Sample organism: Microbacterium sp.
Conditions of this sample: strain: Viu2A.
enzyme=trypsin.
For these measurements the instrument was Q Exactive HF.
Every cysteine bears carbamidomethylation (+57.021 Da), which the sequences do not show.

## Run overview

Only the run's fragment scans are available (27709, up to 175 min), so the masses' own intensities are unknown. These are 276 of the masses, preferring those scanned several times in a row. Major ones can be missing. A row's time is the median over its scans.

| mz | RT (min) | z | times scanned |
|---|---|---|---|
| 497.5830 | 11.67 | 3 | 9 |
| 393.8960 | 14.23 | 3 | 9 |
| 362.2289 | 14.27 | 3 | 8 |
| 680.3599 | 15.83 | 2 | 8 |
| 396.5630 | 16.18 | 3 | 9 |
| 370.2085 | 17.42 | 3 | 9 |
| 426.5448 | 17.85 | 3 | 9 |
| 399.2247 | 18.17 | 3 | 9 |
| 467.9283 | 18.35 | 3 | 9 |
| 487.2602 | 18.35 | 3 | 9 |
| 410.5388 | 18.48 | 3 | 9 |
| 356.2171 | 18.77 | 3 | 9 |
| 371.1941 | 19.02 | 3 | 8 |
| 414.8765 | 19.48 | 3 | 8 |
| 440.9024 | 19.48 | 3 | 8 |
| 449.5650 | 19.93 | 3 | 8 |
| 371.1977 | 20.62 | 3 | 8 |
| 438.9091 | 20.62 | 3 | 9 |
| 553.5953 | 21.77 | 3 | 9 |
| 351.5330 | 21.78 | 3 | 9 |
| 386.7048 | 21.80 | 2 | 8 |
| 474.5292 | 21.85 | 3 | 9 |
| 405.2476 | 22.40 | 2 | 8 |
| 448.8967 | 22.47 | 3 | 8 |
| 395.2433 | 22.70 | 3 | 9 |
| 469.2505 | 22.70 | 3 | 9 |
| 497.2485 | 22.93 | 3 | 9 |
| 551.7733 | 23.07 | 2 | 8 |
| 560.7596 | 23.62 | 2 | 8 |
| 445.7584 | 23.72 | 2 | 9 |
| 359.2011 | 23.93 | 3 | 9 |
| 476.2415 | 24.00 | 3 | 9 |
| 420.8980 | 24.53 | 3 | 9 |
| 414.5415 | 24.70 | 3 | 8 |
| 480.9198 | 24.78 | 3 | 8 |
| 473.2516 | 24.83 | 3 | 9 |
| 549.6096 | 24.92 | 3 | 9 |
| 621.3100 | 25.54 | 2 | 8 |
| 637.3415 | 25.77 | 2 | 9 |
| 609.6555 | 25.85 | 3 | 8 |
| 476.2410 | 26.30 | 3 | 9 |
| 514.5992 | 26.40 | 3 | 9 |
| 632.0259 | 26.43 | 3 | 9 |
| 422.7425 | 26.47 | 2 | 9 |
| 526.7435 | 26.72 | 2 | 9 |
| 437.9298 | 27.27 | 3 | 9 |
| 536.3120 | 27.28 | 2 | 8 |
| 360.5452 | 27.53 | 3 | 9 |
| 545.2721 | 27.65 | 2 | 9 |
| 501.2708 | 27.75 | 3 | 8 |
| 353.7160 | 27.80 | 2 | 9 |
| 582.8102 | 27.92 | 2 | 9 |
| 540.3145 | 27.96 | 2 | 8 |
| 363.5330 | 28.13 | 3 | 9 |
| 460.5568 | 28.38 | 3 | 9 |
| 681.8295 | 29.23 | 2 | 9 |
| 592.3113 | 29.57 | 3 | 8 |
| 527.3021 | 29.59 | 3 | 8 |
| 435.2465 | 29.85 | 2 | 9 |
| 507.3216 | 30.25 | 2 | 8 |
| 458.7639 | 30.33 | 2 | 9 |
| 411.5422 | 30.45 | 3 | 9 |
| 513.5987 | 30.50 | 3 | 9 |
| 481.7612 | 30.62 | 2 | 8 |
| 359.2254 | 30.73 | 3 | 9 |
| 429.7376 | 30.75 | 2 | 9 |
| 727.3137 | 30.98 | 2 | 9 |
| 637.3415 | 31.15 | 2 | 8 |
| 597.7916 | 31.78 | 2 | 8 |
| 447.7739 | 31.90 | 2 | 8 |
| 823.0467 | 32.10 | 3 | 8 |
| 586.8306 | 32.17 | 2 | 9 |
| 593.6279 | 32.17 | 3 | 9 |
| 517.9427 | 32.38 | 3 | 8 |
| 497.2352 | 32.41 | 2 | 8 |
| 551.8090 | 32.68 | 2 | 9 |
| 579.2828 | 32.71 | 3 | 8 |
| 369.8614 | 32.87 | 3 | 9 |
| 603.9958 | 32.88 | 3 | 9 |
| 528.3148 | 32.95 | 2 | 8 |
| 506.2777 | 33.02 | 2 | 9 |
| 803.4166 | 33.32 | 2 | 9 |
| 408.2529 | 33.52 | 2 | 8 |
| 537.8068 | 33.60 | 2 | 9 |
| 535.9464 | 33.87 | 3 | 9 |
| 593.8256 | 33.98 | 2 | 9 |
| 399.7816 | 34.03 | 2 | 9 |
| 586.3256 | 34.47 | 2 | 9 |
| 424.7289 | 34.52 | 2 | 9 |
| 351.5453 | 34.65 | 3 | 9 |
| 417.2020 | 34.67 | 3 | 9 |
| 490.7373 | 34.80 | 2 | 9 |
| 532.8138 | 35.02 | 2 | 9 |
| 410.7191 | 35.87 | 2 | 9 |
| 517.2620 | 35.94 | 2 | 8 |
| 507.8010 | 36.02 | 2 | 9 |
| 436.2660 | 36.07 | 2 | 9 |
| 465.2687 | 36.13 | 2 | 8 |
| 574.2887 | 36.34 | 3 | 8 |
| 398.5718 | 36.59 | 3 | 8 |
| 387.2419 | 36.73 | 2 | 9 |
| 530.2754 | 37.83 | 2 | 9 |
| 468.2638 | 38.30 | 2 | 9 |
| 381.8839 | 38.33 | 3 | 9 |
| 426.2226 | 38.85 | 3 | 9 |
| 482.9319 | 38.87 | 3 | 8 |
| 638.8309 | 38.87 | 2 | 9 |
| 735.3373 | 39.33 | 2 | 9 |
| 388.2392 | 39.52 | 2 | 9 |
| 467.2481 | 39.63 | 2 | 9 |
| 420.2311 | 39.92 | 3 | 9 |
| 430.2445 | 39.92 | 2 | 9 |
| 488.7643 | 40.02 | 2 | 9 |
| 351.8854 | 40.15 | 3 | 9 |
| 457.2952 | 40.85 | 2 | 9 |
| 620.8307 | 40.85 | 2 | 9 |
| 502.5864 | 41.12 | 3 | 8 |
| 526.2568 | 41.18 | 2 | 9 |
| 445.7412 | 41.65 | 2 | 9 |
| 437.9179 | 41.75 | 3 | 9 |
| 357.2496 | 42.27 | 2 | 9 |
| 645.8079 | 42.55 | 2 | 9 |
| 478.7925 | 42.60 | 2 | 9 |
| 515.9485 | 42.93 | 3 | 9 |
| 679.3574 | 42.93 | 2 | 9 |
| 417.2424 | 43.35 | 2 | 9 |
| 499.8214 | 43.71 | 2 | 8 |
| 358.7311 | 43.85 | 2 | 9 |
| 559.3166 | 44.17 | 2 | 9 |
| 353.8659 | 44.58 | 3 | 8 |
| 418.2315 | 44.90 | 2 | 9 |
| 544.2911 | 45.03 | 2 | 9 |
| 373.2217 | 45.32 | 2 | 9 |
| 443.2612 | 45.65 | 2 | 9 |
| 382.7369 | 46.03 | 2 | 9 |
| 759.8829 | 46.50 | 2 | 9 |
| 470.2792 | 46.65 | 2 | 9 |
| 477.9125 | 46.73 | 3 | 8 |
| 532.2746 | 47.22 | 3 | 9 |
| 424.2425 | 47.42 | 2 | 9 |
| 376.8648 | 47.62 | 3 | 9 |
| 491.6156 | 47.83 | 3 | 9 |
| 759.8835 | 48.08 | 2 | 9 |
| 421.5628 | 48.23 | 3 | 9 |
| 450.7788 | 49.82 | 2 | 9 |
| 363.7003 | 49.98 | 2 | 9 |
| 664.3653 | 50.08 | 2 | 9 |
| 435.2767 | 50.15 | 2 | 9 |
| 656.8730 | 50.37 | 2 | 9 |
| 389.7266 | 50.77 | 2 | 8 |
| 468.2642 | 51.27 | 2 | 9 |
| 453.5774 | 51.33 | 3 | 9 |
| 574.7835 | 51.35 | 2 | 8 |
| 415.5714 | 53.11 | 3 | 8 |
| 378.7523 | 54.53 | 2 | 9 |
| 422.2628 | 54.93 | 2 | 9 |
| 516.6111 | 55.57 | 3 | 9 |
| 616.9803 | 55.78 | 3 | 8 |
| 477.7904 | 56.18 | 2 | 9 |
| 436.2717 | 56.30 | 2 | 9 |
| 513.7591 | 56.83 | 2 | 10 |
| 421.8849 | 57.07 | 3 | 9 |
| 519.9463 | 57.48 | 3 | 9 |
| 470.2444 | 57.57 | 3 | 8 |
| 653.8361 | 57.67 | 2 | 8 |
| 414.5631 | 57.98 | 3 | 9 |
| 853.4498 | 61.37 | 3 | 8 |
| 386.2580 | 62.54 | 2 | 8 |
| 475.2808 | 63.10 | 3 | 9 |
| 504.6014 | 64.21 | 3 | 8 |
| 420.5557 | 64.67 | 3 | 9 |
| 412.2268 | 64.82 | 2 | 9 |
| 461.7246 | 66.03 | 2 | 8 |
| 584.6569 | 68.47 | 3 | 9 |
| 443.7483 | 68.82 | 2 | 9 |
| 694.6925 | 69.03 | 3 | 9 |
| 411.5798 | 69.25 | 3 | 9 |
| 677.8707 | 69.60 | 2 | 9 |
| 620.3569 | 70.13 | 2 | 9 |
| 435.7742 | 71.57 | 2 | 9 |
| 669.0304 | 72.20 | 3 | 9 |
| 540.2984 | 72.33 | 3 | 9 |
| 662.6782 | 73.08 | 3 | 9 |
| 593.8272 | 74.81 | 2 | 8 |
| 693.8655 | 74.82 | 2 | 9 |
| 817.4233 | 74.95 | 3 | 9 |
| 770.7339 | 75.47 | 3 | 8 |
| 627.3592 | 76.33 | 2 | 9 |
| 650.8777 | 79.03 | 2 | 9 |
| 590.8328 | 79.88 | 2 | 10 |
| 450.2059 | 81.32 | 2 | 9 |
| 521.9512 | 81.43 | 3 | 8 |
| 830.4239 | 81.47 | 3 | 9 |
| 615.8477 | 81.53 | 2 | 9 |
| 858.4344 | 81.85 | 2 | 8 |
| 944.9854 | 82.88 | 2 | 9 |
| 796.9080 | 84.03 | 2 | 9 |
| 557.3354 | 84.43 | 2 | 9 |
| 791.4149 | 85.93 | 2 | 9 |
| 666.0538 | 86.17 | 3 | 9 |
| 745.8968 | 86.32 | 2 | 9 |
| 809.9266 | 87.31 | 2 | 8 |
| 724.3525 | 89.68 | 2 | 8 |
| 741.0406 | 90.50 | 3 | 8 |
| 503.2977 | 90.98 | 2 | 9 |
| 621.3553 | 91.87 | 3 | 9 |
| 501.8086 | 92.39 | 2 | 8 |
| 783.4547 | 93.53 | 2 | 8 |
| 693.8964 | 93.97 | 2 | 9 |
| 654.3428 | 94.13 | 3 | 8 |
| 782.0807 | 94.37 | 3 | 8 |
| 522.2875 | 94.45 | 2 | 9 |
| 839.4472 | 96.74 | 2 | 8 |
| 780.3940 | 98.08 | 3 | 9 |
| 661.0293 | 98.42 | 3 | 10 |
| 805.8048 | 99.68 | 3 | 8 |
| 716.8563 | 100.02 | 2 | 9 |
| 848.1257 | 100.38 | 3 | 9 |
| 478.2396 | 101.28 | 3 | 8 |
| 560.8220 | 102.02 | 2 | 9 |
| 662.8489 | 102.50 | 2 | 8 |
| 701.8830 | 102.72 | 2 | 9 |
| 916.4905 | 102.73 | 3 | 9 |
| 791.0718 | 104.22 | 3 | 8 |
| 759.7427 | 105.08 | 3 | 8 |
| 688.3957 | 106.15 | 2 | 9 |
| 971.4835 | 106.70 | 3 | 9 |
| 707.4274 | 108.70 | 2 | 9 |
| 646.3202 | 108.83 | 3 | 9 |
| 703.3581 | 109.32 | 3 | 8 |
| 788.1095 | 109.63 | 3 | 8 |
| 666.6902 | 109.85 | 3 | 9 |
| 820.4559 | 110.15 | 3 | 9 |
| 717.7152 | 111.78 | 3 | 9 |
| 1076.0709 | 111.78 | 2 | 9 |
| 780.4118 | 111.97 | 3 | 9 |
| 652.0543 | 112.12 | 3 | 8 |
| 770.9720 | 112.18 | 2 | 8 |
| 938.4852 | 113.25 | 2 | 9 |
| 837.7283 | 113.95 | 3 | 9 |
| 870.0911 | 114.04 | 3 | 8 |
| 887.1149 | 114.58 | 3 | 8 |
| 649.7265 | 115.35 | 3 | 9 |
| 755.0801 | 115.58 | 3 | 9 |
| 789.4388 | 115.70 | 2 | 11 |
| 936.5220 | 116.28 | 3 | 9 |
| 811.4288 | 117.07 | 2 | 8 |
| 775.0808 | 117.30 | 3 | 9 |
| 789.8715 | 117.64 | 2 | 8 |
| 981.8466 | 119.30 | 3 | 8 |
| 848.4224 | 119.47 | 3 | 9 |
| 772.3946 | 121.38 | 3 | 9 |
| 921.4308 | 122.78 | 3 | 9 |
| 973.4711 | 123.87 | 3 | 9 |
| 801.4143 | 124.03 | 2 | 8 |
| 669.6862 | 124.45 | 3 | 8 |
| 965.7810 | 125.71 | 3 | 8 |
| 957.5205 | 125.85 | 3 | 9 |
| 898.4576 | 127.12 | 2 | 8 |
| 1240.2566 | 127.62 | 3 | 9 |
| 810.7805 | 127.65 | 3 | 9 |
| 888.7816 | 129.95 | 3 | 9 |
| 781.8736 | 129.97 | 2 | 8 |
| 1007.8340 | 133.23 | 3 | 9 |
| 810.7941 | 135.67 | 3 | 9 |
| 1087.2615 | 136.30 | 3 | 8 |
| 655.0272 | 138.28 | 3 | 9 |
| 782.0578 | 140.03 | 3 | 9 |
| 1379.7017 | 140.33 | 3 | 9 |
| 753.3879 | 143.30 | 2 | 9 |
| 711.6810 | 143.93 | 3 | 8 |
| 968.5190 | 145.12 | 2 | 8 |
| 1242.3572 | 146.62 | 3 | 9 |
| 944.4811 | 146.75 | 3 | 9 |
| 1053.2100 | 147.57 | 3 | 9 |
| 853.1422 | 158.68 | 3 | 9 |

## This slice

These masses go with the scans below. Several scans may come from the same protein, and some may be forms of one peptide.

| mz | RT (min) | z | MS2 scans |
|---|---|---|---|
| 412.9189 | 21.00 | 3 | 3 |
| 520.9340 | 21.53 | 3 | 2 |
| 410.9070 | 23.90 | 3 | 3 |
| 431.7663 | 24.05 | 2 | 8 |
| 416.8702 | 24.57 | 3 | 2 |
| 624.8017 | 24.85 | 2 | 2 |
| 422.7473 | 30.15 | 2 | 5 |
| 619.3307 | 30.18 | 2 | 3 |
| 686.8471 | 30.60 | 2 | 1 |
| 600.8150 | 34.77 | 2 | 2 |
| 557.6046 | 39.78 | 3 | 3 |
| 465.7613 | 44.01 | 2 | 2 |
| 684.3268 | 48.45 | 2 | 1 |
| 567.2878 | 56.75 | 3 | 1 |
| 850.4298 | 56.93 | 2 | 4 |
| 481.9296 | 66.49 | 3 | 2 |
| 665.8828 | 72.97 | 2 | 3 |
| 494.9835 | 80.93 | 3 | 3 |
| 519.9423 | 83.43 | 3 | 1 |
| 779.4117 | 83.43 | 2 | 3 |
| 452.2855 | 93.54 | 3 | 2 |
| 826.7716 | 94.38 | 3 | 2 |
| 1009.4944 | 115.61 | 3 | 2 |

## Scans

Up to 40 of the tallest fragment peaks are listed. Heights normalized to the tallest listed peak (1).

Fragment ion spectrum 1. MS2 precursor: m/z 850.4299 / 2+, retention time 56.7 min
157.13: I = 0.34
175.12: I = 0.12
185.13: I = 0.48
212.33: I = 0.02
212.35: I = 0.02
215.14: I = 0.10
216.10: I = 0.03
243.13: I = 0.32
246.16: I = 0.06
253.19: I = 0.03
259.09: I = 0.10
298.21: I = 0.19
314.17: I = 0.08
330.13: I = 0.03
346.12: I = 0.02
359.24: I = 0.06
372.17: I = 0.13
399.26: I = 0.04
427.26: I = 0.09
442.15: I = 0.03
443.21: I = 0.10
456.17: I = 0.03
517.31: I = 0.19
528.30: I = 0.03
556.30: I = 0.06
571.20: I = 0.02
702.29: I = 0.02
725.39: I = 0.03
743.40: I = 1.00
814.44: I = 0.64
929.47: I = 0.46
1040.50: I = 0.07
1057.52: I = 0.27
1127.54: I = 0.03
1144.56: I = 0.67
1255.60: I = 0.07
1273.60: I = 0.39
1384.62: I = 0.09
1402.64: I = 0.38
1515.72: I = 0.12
Rank 1: AIIEESQDAPEGTLAR
Match probability: 0.99
From: Peptidase M13 (F6W70_01225, A0AAD3X4Q1, Microbacterium maritypicum)
Matched peaks: 157.13 a2 | 175.12 y1 | 185.13 b2 | 215.14 int(TL) | 216.10 int(SQ) | 243.13 int(IE) | 246.16 y2 | 259.09 int(EE) | 298.21 b3 | 346.12 int(EES) | 359.24 y3 | 372.17 int(IEE) | 399.26 a4 | 427.26 b4 | 517.31 y5 | 528.30 a5 | 556.30 b5 | 725.39 y7-H2O | 743.40 y7 | 814.44 y8 | 929.47 y9 | 1040.50 y10-NH3 | 1057.52 y10 | 1127.54 y11-NH3 | 1144.56 y11 | 1255.60 y12-H2O | 1273.60 y12 | 1402.64 y13 | 1515.72 y14

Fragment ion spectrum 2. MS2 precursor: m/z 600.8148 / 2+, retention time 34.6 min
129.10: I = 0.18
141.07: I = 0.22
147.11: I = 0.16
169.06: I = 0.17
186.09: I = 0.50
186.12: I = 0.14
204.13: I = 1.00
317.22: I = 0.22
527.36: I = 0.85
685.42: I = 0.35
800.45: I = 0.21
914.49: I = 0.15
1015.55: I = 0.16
Rank 1: ANTNDGTPLIGK
Match probability: 0.99
From: Transglycosylase domain-containing protein (PWF71_13060, A0AAJ5V9S9, Microbacterium maritypicum)
Matched peaks: 129.10 y1-H2O | 147.11 y1 | 169.06 b2-NH3 | 186.09 b2 | 186.12 y2-H2O | 204.13 y2 | 317.22 y3 | 527.36 y5 | 685.42 y7 | 800.45 y8 | 914.49 y9

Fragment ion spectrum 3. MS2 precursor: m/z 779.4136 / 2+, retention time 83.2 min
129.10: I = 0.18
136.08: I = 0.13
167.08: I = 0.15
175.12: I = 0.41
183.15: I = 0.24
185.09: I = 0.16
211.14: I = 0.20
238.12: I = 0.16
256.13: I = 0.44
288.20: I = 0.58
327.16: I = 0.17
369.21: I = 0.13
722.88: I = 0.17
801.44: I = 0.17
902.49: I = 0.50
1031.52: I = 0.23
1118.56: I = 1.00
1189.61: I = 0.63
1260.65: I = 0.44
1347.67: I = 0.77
Rank 1: IPSAASETEALAELR
Match probability: 0.99
From: Glycine dehydrogenase (decarboxylating) (gcvP, A0AAJ5SK22, Microbacterium maritypicum)
Matched peaks: 167.08 int(PS-H2O) | 175.12 y1 | 183.15 a2 | 185.09 int(PS) | 211.14 b2 | 238.12 int(PSA-H2O) | 256.13 int(PSA) | 288.20 y2 | 327.16 int(PSAA) | 369.21 b4 | 722.88 y14 2+ | 801.44 y7 | 902.49 y8 | 1031.52 y9 | 1118.56 y10 | 1189.61 y11 | 1260.65 y12 | 1347.67 y13

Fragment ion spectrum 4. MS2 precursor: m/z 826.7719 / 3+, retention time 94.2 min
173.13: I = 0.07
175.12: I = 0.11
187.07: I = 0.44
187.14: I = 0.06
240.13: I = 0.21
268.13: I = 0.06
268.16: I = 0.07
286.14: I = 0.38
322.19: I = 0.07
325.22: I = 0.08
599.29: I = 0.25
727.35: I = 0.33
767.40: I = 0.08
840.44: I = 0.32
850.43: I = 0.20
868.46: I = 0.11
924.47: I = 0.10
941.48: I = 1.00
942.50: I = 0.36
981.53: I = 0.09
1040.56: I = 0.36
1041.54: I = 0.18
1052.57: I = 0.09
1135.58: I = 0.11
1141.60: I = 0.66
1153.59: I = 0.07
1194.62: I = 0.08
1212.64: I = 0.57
Rank 1: EGVPVKAENQTLATVTLQNYFR
Match probability: 0.99
From: Protein translocase subunit SecA (secA, A0AAJ5V9M0, Microbacterium maritypicum)
Matched peaks: 175.12 y1 | 187.07 b2 | 268.13 b3-H2O | 286.14 b3 | 322.19 y2 | 325.22 int(PVK) | 599.29 y4 | 727.35 y5 | 840.44 y6 | 924.47 b9 | 941.48 y7 | 1040.56 y8 | 1135.58 b11-H2O | 1141.60 y9 | 1153.59 b11 | 1194.62 y10-H2O | 1212.64 y10

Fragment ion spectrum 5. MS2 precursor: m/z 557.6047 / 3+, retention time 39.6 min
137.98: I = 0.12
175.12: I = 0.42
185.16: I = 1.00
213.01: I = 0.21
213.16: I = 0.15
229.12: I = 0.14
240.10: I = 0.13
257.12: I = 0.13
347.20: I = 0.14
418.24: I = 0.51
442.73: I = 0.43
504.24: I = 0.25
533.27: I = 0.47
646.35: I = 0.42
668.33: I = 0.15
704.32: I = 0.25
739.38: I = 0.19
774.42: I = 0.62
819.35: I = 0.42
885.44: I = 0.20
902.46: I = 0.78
Rank 1: AHLTSTGALDAEAEER
Match probability: 0.90
From: 2-oxoisovalerate dehydrogenase subunit alpha (MLI01_12640, A0A4Y4B6F8, Microbacterium maritypicum)
Matched peaks: 175.12 y1 | 504.24 y4 | 668.33 b7 | 704.32 y6 | 739.38 b8 | 819.35 y7
Probably co-isolated: VIQQLDAATR, 2+, precursor 557.81. Ions: 213.16 b2 | 347.20 y3 | 418.24 y4 | 646.35 y6 | 774.42 y7

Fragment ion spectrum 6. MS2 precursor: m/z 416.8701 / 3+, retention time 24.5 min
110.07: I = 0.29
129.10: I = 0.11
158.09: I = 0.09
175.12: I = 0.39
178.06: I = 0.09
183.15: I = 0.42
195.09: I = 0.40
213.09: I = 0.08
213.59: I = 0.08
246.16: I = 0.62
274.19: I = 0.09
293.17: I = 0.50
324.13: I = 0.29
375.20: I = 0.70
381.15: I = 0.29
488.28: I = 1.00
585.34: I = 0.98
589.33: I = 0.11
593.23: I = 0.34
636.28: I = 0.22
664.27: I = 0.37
Rank 1: GHEGPDAPLEAR
Match probability: 0.99
From: Exodeoxyribonuclease III (PWF71_15720, A0AAJ5VAL3, Microbacterium maritypicum)
Matched peaks: 110.07 imm(H) | 158.09 y1-NH3 | 175.12 y1 | 195.09 b2 | 213.09 int(PD) | 246.16 y2 | 293.17 y5 2+ | 324.13 b3 | 375.20 y3 | 381.15 b4 | 488.28 y4 | 585.34 y5 | 593.23 b6 | 636.28 a7 | 664.27 b7

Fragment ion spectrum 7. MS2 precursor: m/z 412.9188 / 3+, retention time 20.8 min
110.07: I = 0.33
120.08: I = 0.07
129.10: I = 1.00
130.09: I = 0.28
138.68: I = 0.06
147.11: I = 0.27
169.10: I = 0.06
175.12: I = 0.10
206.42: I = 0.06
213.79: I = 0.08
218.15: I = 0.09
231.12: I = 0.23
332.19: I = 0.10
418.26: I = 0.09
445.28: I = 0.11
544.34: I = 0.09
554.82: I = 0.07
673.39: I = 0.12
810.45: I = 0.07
Rank 1: KGIKHEVLNAK
Match probability: 0.99
From: Protein translocase subunit SecA (secA, A0AAJ5V9M0, Microbacterium maritypicum)
Matched peaks: 110.07 imm(H) | 129.10 y1-H2O | 130.09 y1-NH3 | 147.11 y1 | 169.10 b2-NH3 | 218.15 y2 | 332.19 y3 | 445.28 y4 | 544.34 y5 | 554.82 y10 2+ | 673.39 y6 | 810.45 y7

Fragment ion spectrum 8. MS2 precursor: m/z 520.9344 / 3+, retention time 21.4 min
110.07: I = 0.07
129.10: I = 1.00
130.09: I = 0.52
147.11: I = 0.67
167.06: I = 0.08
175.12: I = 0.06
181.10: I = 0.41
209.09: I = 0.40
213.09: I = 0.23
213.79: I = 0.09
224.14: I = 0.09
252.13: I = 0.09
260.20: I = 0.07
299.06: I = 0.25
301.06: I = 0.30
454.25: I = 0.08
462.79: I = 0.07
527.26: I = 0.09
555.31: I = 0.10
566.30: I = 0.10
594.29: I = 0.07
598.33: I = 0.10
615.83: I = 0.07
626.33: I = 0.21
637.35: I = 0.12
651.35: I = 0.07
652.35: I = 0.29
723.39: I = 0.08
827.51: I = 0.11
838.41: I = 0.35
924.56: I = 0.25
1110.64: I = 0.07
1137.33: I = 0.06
Rank 1: DRPASVPDAPTHAAR
Match probability: 0.99
From: LLM class flavin-dependent oxidoreductase (F6W70_06900, A0AAD3X4C8, Microbacterium maritypicum)
Matched peaks: 110.07 imm(H) | 175.12 y1 | 454.25 y4 | 527.26 b5 | 555.31 y5 | 598.33 a6 | 626.33 b6 | 652.35 y6 | 723.39 b7 | 838.41 b8

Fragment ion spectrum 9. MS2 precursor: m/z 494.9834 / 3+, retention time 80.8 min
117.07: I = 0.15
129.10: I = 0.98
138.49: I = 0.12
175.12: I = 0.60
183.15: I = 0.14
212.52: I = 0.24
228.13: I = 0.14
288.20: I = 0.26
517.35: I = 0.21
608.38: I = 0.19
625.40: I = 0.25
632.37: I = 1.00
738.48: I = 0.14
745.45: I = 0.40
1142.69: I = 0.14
Rank 1: KVLGLNLLDTIKR
Match probability: 0.99
From: Sugar ABC transporter ATP-binding protein (gguA, A0ACD4BAS7, Microbacterium maritypicum)
Matched peaks: 175.12 y1 | 228.13 int(LN) | 517.35 y4 | 608.38 b6-NH3 | 625.40 b6 | 632.37 y5 | 738.48 b7 | 745.45 y6 | 1142.69 y10

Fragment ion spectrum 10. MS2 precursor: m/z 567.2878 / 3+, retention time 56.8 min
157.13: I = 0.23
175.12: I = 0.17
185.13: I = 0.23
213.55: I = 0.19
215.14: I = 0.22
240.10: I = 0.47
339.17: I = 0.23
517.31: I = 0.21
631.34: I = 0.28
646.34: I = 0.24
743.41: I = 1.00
Same neutral mass as scan 1, at another charge and at about the same time. The peaks in common include that scan's b2, y1, y5 and y7.
Rank 1: AIIEESQDAPEGTLAR
Match probability: 0.90
From: Peptidase M13 (F6W70_01225, A0AAD3X4Q1, Microbacterium maritypicum)
Matched peaks: 157.13 a2 | 175.12 y1 | 185.13 b2 | 215.14 int(TL) | 517.31 y5 | 743.41 y7

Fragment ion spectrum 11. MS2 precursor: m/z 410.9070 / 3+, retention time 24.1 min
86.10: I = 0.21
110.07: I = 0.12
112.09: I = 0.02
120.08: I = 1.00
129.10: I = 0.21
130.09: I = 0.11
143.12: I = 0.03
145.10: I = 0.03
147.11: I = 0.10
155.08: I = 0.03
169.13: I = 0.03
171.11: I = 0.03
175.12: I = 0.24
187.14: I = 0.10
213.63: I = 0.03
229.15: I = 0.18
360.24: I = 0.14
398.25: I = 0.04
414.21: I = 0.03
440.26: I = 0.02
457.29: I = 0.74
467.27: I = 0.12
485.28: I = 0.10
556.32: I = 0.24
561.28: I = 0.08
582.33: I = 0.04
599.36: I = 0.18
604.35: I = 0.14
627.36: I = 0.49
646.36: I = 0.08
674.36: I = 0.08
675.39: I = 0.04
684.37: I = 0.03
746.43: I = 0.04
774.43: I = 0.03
Rank 1: RAAVSAAFPGKR
Match probability: 0.99
From: Xaa-Pro aminopeptidase (F6W70_05575, A0AAD3ZZT5, Microbacterium maritypicum)
Matched peaks: 112.09 imm(R-NH3) | 120.08 imm(F) | 143.12 int(AV-CO) | 155.08 int(PG) | 171.11 int(AV) | 175.12 y1 | 229.15 y4 2+ | 360.24 y3 | 398.25 b4 | 440.26 y4-NH3 | 457.29 y4 | 467.27 b5-H2O | 485.28 b5 | 556.32 b6 | 599.36 a7 | 604.35 y5 | 627.36 b7 | 675.39 y6 | 746.43 y7 | 774.43 b8

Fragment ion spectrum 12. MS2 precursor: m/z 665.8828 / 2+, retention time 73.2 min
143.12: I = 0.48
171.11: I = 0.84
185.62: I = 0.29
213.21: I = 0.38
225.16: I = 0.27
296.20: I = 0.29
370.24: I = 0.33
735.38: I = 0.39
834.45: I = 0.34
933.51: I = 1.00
Rank 1: GLAGVVVDTTAISK
Match probability: 0.90
From: Citrate synthase (F6W70_01640, A0AAD3ZYN8, Microbacterium maritypicum)
Matched peaks: 143.12 a2 | 171.11 b2 | 735.38 y7 | 834.45 y8 | 933.51 y9

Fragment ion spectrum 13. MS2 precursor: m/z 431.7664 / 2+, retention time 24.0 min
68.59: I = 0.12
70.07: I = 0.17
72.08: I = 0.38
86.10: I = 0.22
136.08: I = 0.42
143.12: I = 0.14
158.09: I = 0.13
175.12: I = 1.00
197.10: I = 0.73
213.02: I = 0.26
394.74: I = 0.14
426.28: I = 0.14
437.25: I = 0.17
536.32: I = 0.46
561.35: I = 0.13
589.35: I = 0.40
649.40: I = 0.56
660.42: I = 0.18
Rank 1: GRIVYVR
Match probability: 0.99
From: Large ribosomal subunit protein uL3 (rplC, A0AAJ5V914, Microbacterium maritypicum)
Matched peaks: 72.08 imm(V) | 86.10 imm(L/I) | 136.08 imm(Y) | 158.09 y1-NH3 | 175.12 y1 | 197.10 b2-NH3 | 394.74 y6-NH3 2+ | 426.28 b4 | 437.25 y3 | 536.32 y4 | 561.35 a5 | 589.35 b5 | 649.40 y5

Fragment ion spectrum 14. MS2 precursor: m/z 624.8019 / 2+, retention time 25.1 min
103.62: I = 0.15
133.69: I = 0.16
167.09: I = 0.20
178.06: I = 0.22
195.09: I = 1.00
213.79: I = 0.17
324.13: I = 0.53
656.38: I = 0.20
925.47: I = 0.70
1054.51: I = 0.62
Rank 1: GHEGPDAPLEAR
Match probability: 0.90
From: Exodeoxyribonuclease III (PWF71_15720, A0AAJ5VAL3, Microbacterium maritypicum)
Matched peaks: 167.09 a2 | 195.09 b2 | 324.13 b3 | 656.38 y6 | 925.47 y9 | 1054.51 y10

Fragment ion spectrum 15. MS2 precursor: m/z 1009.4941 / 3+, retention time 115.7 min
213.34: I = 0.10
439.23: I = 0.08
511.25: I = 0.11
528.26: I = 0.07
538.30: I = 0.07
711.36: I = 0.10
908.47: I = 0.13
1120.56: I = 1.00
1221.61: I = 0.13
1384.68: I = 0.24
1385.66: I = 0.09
Rank 1: AGGPDITVGTGPFELTEYTPDQEIVYTR
Match probability: 0.90
From: ABC transporter substrate-binding protein (NMQ05_07610, A0ACD4BA90, Microbacterium maritypicum)
Matched peaks: 439.23 y3 | 511.25 b6 | 538.30 y4 | 711.36 b8 | 908.47 y7 | 1120.56 y9 | 1221.61 y10 | 1384.68 y11

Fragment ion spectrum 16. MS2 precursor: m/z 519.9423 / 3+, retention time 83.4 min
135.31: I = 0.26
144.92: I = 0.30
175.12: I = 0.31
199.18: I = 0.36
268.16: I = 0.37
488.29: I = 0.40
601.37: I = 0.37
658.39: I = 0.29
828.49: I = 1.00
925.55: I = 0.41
Rank 1: IPSAASETEALAELR
Match probability: 0.60
From: Glycine dehydrogenase (decarboxylating) (gcvP, A0AAJ5SK22, Microbacterium maritypicum), if the peptide is right
Matched peaks: 175.12 y1 | 488.29 y4 | 601.37 y5

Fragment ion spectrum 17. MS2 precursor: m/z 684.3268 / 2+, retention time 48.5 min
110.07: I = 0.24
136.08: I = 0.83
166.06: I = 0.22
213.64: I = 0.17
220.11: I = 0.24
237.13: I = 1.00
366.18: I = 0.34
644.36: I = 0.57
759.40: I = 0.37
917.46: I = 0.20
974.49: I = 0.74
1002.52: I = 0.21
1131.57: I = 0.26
Rank 1: ETYGSADGVALER
Match probability: 0.90
From: NAD(P)-dependent alcohol dehydrogenase (F6W70_01735, A0AAD3X2S2, Microbacterium maritypicum)
Matched peaks: 136.08 imm(Y) | 644.36 y6 | 759.40 y7 | 917.46 y9 | 974.49 y10

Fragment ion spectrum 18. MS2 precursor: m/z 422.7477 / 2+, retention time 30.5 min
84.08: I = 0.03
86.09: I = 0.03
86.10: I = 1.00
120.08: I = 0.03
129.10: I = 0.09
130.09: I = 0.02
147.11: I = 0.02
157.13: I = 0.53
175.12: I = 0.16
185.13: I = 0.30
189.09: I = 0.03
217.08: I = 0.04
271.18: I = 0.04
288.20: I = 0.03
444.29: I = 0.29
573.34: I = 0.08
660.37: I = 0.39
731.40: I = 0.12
Rank 1: LASEGVIR
Match probability: 0.99
From: 5-oxoprolinase subunit A (pxpA, A0AAD3ZY45, Microbacterium maritypicum)
Matched peaks: 86.10 imm(L/I) | 157.13 a2 | 175.12 y1 | 185.13 b2 | 189.09 int(SE-CO) | 217.08 int(SE) | 271.18 y2-NH3 | 288.20 y2 | 444.29 y4 | 573.34 y5 | 660.37 y6 | 731.40 y7

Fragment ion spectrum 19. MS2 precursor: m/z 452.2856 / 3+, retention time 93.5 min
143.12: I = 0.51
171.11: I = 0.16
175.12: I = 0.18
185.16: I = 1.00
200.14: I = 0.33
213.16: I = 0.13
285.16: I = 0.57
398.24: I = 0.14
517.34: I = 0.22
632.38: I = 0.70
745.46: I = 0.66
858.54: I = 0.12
Against scan 9, the neutral mass is about 128.09 Da lighter. Recurring here: that scan's y1, y4, y5 and y6.
Rank 1: VLGLNLLDTIKR
Match probability: 0.99
From: Sugar ABC transporter ATP-binding protein (gguA, A0ACD4BAS7, Microbacterium maritypicum)
Matched peaks: 143.12 int(LG-CO) | 171.11 int(LG) | 175.12 y1 | 185.16 a2 | 200.14 y3-NH3 2+ | 213.16 b2 | 285.16 int(GLN) | 398.24 int(LGLN) | 517.34 y4 | 632.38 y5 | 745.46 y6 | 858.54 y7

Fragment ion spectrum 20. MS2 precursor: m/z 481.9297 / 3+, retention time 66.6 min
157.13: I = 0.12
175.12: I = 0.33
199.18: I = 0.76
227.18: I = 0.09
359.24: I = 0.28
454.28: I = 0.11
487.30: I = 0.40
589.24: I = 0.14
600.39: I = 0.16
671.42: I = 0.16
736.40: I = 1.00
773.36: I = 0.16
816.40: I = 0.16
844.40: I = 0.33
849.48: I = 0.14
Rank 1: MGRDEIAALQLAR
Match probability: 0.99
From: Phenylacetate-coenzyme A ligase (MLI01_12730, A0A4Y4B3Q9, Microbacterium maritypicum)
Matched peaks: 175.12 y1 | 359.24 y3 | 487.30 y4 | 589.24 b5 | 600.39 y5 | 671.42 y6 | 773.36 b7 | 816.40 a8 | 844.40 b8

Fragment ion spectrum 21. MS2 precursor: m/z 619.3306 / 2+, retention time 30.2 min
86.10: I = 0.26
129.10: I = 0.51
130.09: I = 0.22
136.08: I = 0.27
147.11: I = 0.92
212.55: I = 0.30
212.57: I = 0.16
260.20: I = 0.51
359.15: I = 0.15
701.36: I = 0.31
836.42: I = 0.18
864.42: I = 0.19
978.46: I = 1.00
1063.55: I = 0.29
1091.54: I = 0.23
Rank 1: SRDAVATYNLK
Match probability: 0.90
From: Peptidase M13 (F6W70_01225, A0AAD3X4Q1, Microbacterium maritypicum)
Matched peaks: 86.10 imm(L/I) | 129.10 y1-H2O | 130.09 y1-NH3 | 136.08 imm(Y) | 147.11 y1 | 260.20 y2 | 701.36 b7 | 836.42 a8 | 864.42 b8 | 978.46 b9 | 1063.55 a10 | 1091.54 b10

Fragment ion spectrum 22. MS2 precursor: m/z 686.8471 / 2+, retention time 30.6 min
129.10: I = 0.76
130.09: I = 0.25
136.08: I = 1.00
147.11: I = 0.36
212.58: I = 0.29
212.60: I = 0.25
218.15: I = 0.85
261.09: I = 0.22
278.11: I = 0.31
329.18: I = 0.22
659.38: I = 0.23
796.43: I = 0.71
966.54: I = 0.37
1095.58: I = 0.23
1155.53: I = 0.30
Rank 1: YNEGIHQAIEAK
Match probability: 0.99
From: Protein translocase subunit SecA (secA, A0AAJ5V9M0, Microbacterium maritypicum)
Matched peaks: 129.10 y1-H2O | 130.09 y1-NH3 | 136.08 imm(Y) | 147.11 y1 | 218.15 y2 | 261.09 b2-NH3 | 278.11 b2 | 329.18 y3-H2O | 796.43 y7 | 966.54 y9 | 1095.58 y10

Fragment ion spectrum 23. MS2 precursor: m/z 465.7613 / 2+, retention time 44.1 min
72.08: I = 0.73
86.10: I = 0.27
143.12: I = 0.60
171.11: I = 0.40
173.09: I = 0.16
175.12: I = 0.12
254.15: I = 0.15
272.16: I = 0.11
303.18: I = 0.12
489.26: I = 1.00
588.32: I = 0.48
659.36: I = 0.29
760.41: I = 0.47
Rank 1: VATAVWAGR
Match probability: 0.99
From: Transglycosylase domain-containing protein (PWF71_13060, A0AAJ5V9S9, Microbacterium maritypicum)
Matched peaks: 72.08 imm(V) | 143.12 a2 | 171.11 b2 | 173.09 int(AT) | 175.12 y1 | 254.15 b3-H2O | 272.16 b3 | 303.18 y3 | 489.26 y4 | 659.36 y6 | 760.41 y7

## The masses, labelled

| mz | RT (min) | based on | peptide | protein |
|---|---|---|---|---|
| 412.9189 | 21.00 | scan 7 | KGIKHEVLNAK | secA |
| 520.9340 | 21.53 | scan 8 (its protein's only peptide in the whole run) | DRPASVPDAPTHAAR | LLM class flavin-dependent oxidoreductase (A0AAD3X4C8) (rests on one peptide) |
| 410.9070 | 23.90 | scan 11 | RAAVSAAFPGKR | Xaa-Pro aminopeptidase (A0AAD3ZZT5) |
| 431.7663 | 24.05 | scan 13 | GRIVYVR | rplC |
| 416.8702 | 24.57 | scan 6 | GHEGPDAPLEAR | Exodeoxyribonuclease III (A0AAJ5VAL3) |
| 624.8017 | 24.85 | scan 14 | GHEGPDAPLEAR | Exodeoxyribonuclease III (A0AAJ5VAL3) |
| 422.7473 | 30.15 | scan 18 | LASEGVIR | pxpA |
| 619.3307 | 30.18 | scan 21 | SRDAVATYNLK | Peptidase M13 (A0AAD3X4Q1) |
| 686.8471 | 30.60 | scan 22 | YNEGIHQAIEAK | secA |
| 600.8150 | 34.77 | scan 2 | ANTNDGTPLIGK | Transglycosylase domain-containing protein (A0AAJ5V9S9) |
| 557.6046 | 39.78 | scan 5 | AHLTSTGALDAEAEER | 2-oxoisovalerate dehydrogenase subunit alpha (A0A4Y4B6F8) |
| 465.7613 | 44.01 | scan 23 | VATAVWAGR | Transglycosylase domain-containing protein (A0AAJ5V9S9) |
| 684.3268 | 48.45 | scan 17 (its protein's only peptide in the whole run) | ETYGSADGVALER | NAD(P)-dependent alcohol dehydrogenase (A0AAD3X2S2) (rests on one peptide) |
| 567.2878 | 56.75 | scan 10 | AIIEESQDAPEGTLAR | Peptidase M13 (A0AAD3X4Q1) |
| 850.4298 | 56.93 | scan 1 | AIIEESQDAPEGTLAR | Peptidase M13 (A0AAD3X4Q1) |
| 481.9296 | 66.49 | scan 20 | MGRDEIAALQLAR | Phenylacetate-coenzyme A ligase (A0A4Y4B3Q9) |
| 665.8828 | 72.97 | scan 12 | GLAGVVVDTTAISK | Citrate synthase (A0AAD3ZYN8) |
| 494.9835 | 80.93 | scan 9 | KVLGLNLLDTIKR | gguA |
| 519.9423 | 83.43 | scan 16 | IPSAASETEALAELR (uncertain) | gcvP, if the peptide is right |
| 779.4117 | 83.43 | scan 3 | IPSAASETEALAELR | gcvP |
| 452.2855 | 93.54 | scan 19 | VLGLNLLDTIKR | gguA |
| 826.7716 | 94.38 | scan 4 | EGVPVKAENQTLATVTLQNYFR | secA |
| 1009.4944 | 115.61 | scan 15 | AGGPDITVGTGPFELTEYTPDQEIVYTR | ABC transporter substrate-binding protein (A0ACD4BA90) |

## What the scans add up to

- Scans 1, 10 and 21: 2 peptides of Peptidase M13 (F6W70_01225, A0AAD3X4Q1, Microbacterium maritypicum). These scans cover residues 61-76 and 214-224 of its 654 residues.
- Scans 2 and 23: 2 peptides of Transglycosylase domain-containing protein (PWF71_13060, A0AAJ5V9S9, Microbacterium maritypicum). These scans cover residues 638-649 and 667-675 of its 854 residues.
- Scans 4, 7 and 22: 3 peptides of Protein translocase subunit SecA (secA, A0AAJ5V9M0, Microbacterium maritypicum). These scans cover residues 331-364 and 454-464 of its 933 residues.
- Scans 9 and 19: 2 peptides of Sugar ABC transporter ATP-binding protein (gguA, A0ACD4BAS7, Microbacterium maritypicum). These scans cover residues 351-363 of its 513 residues.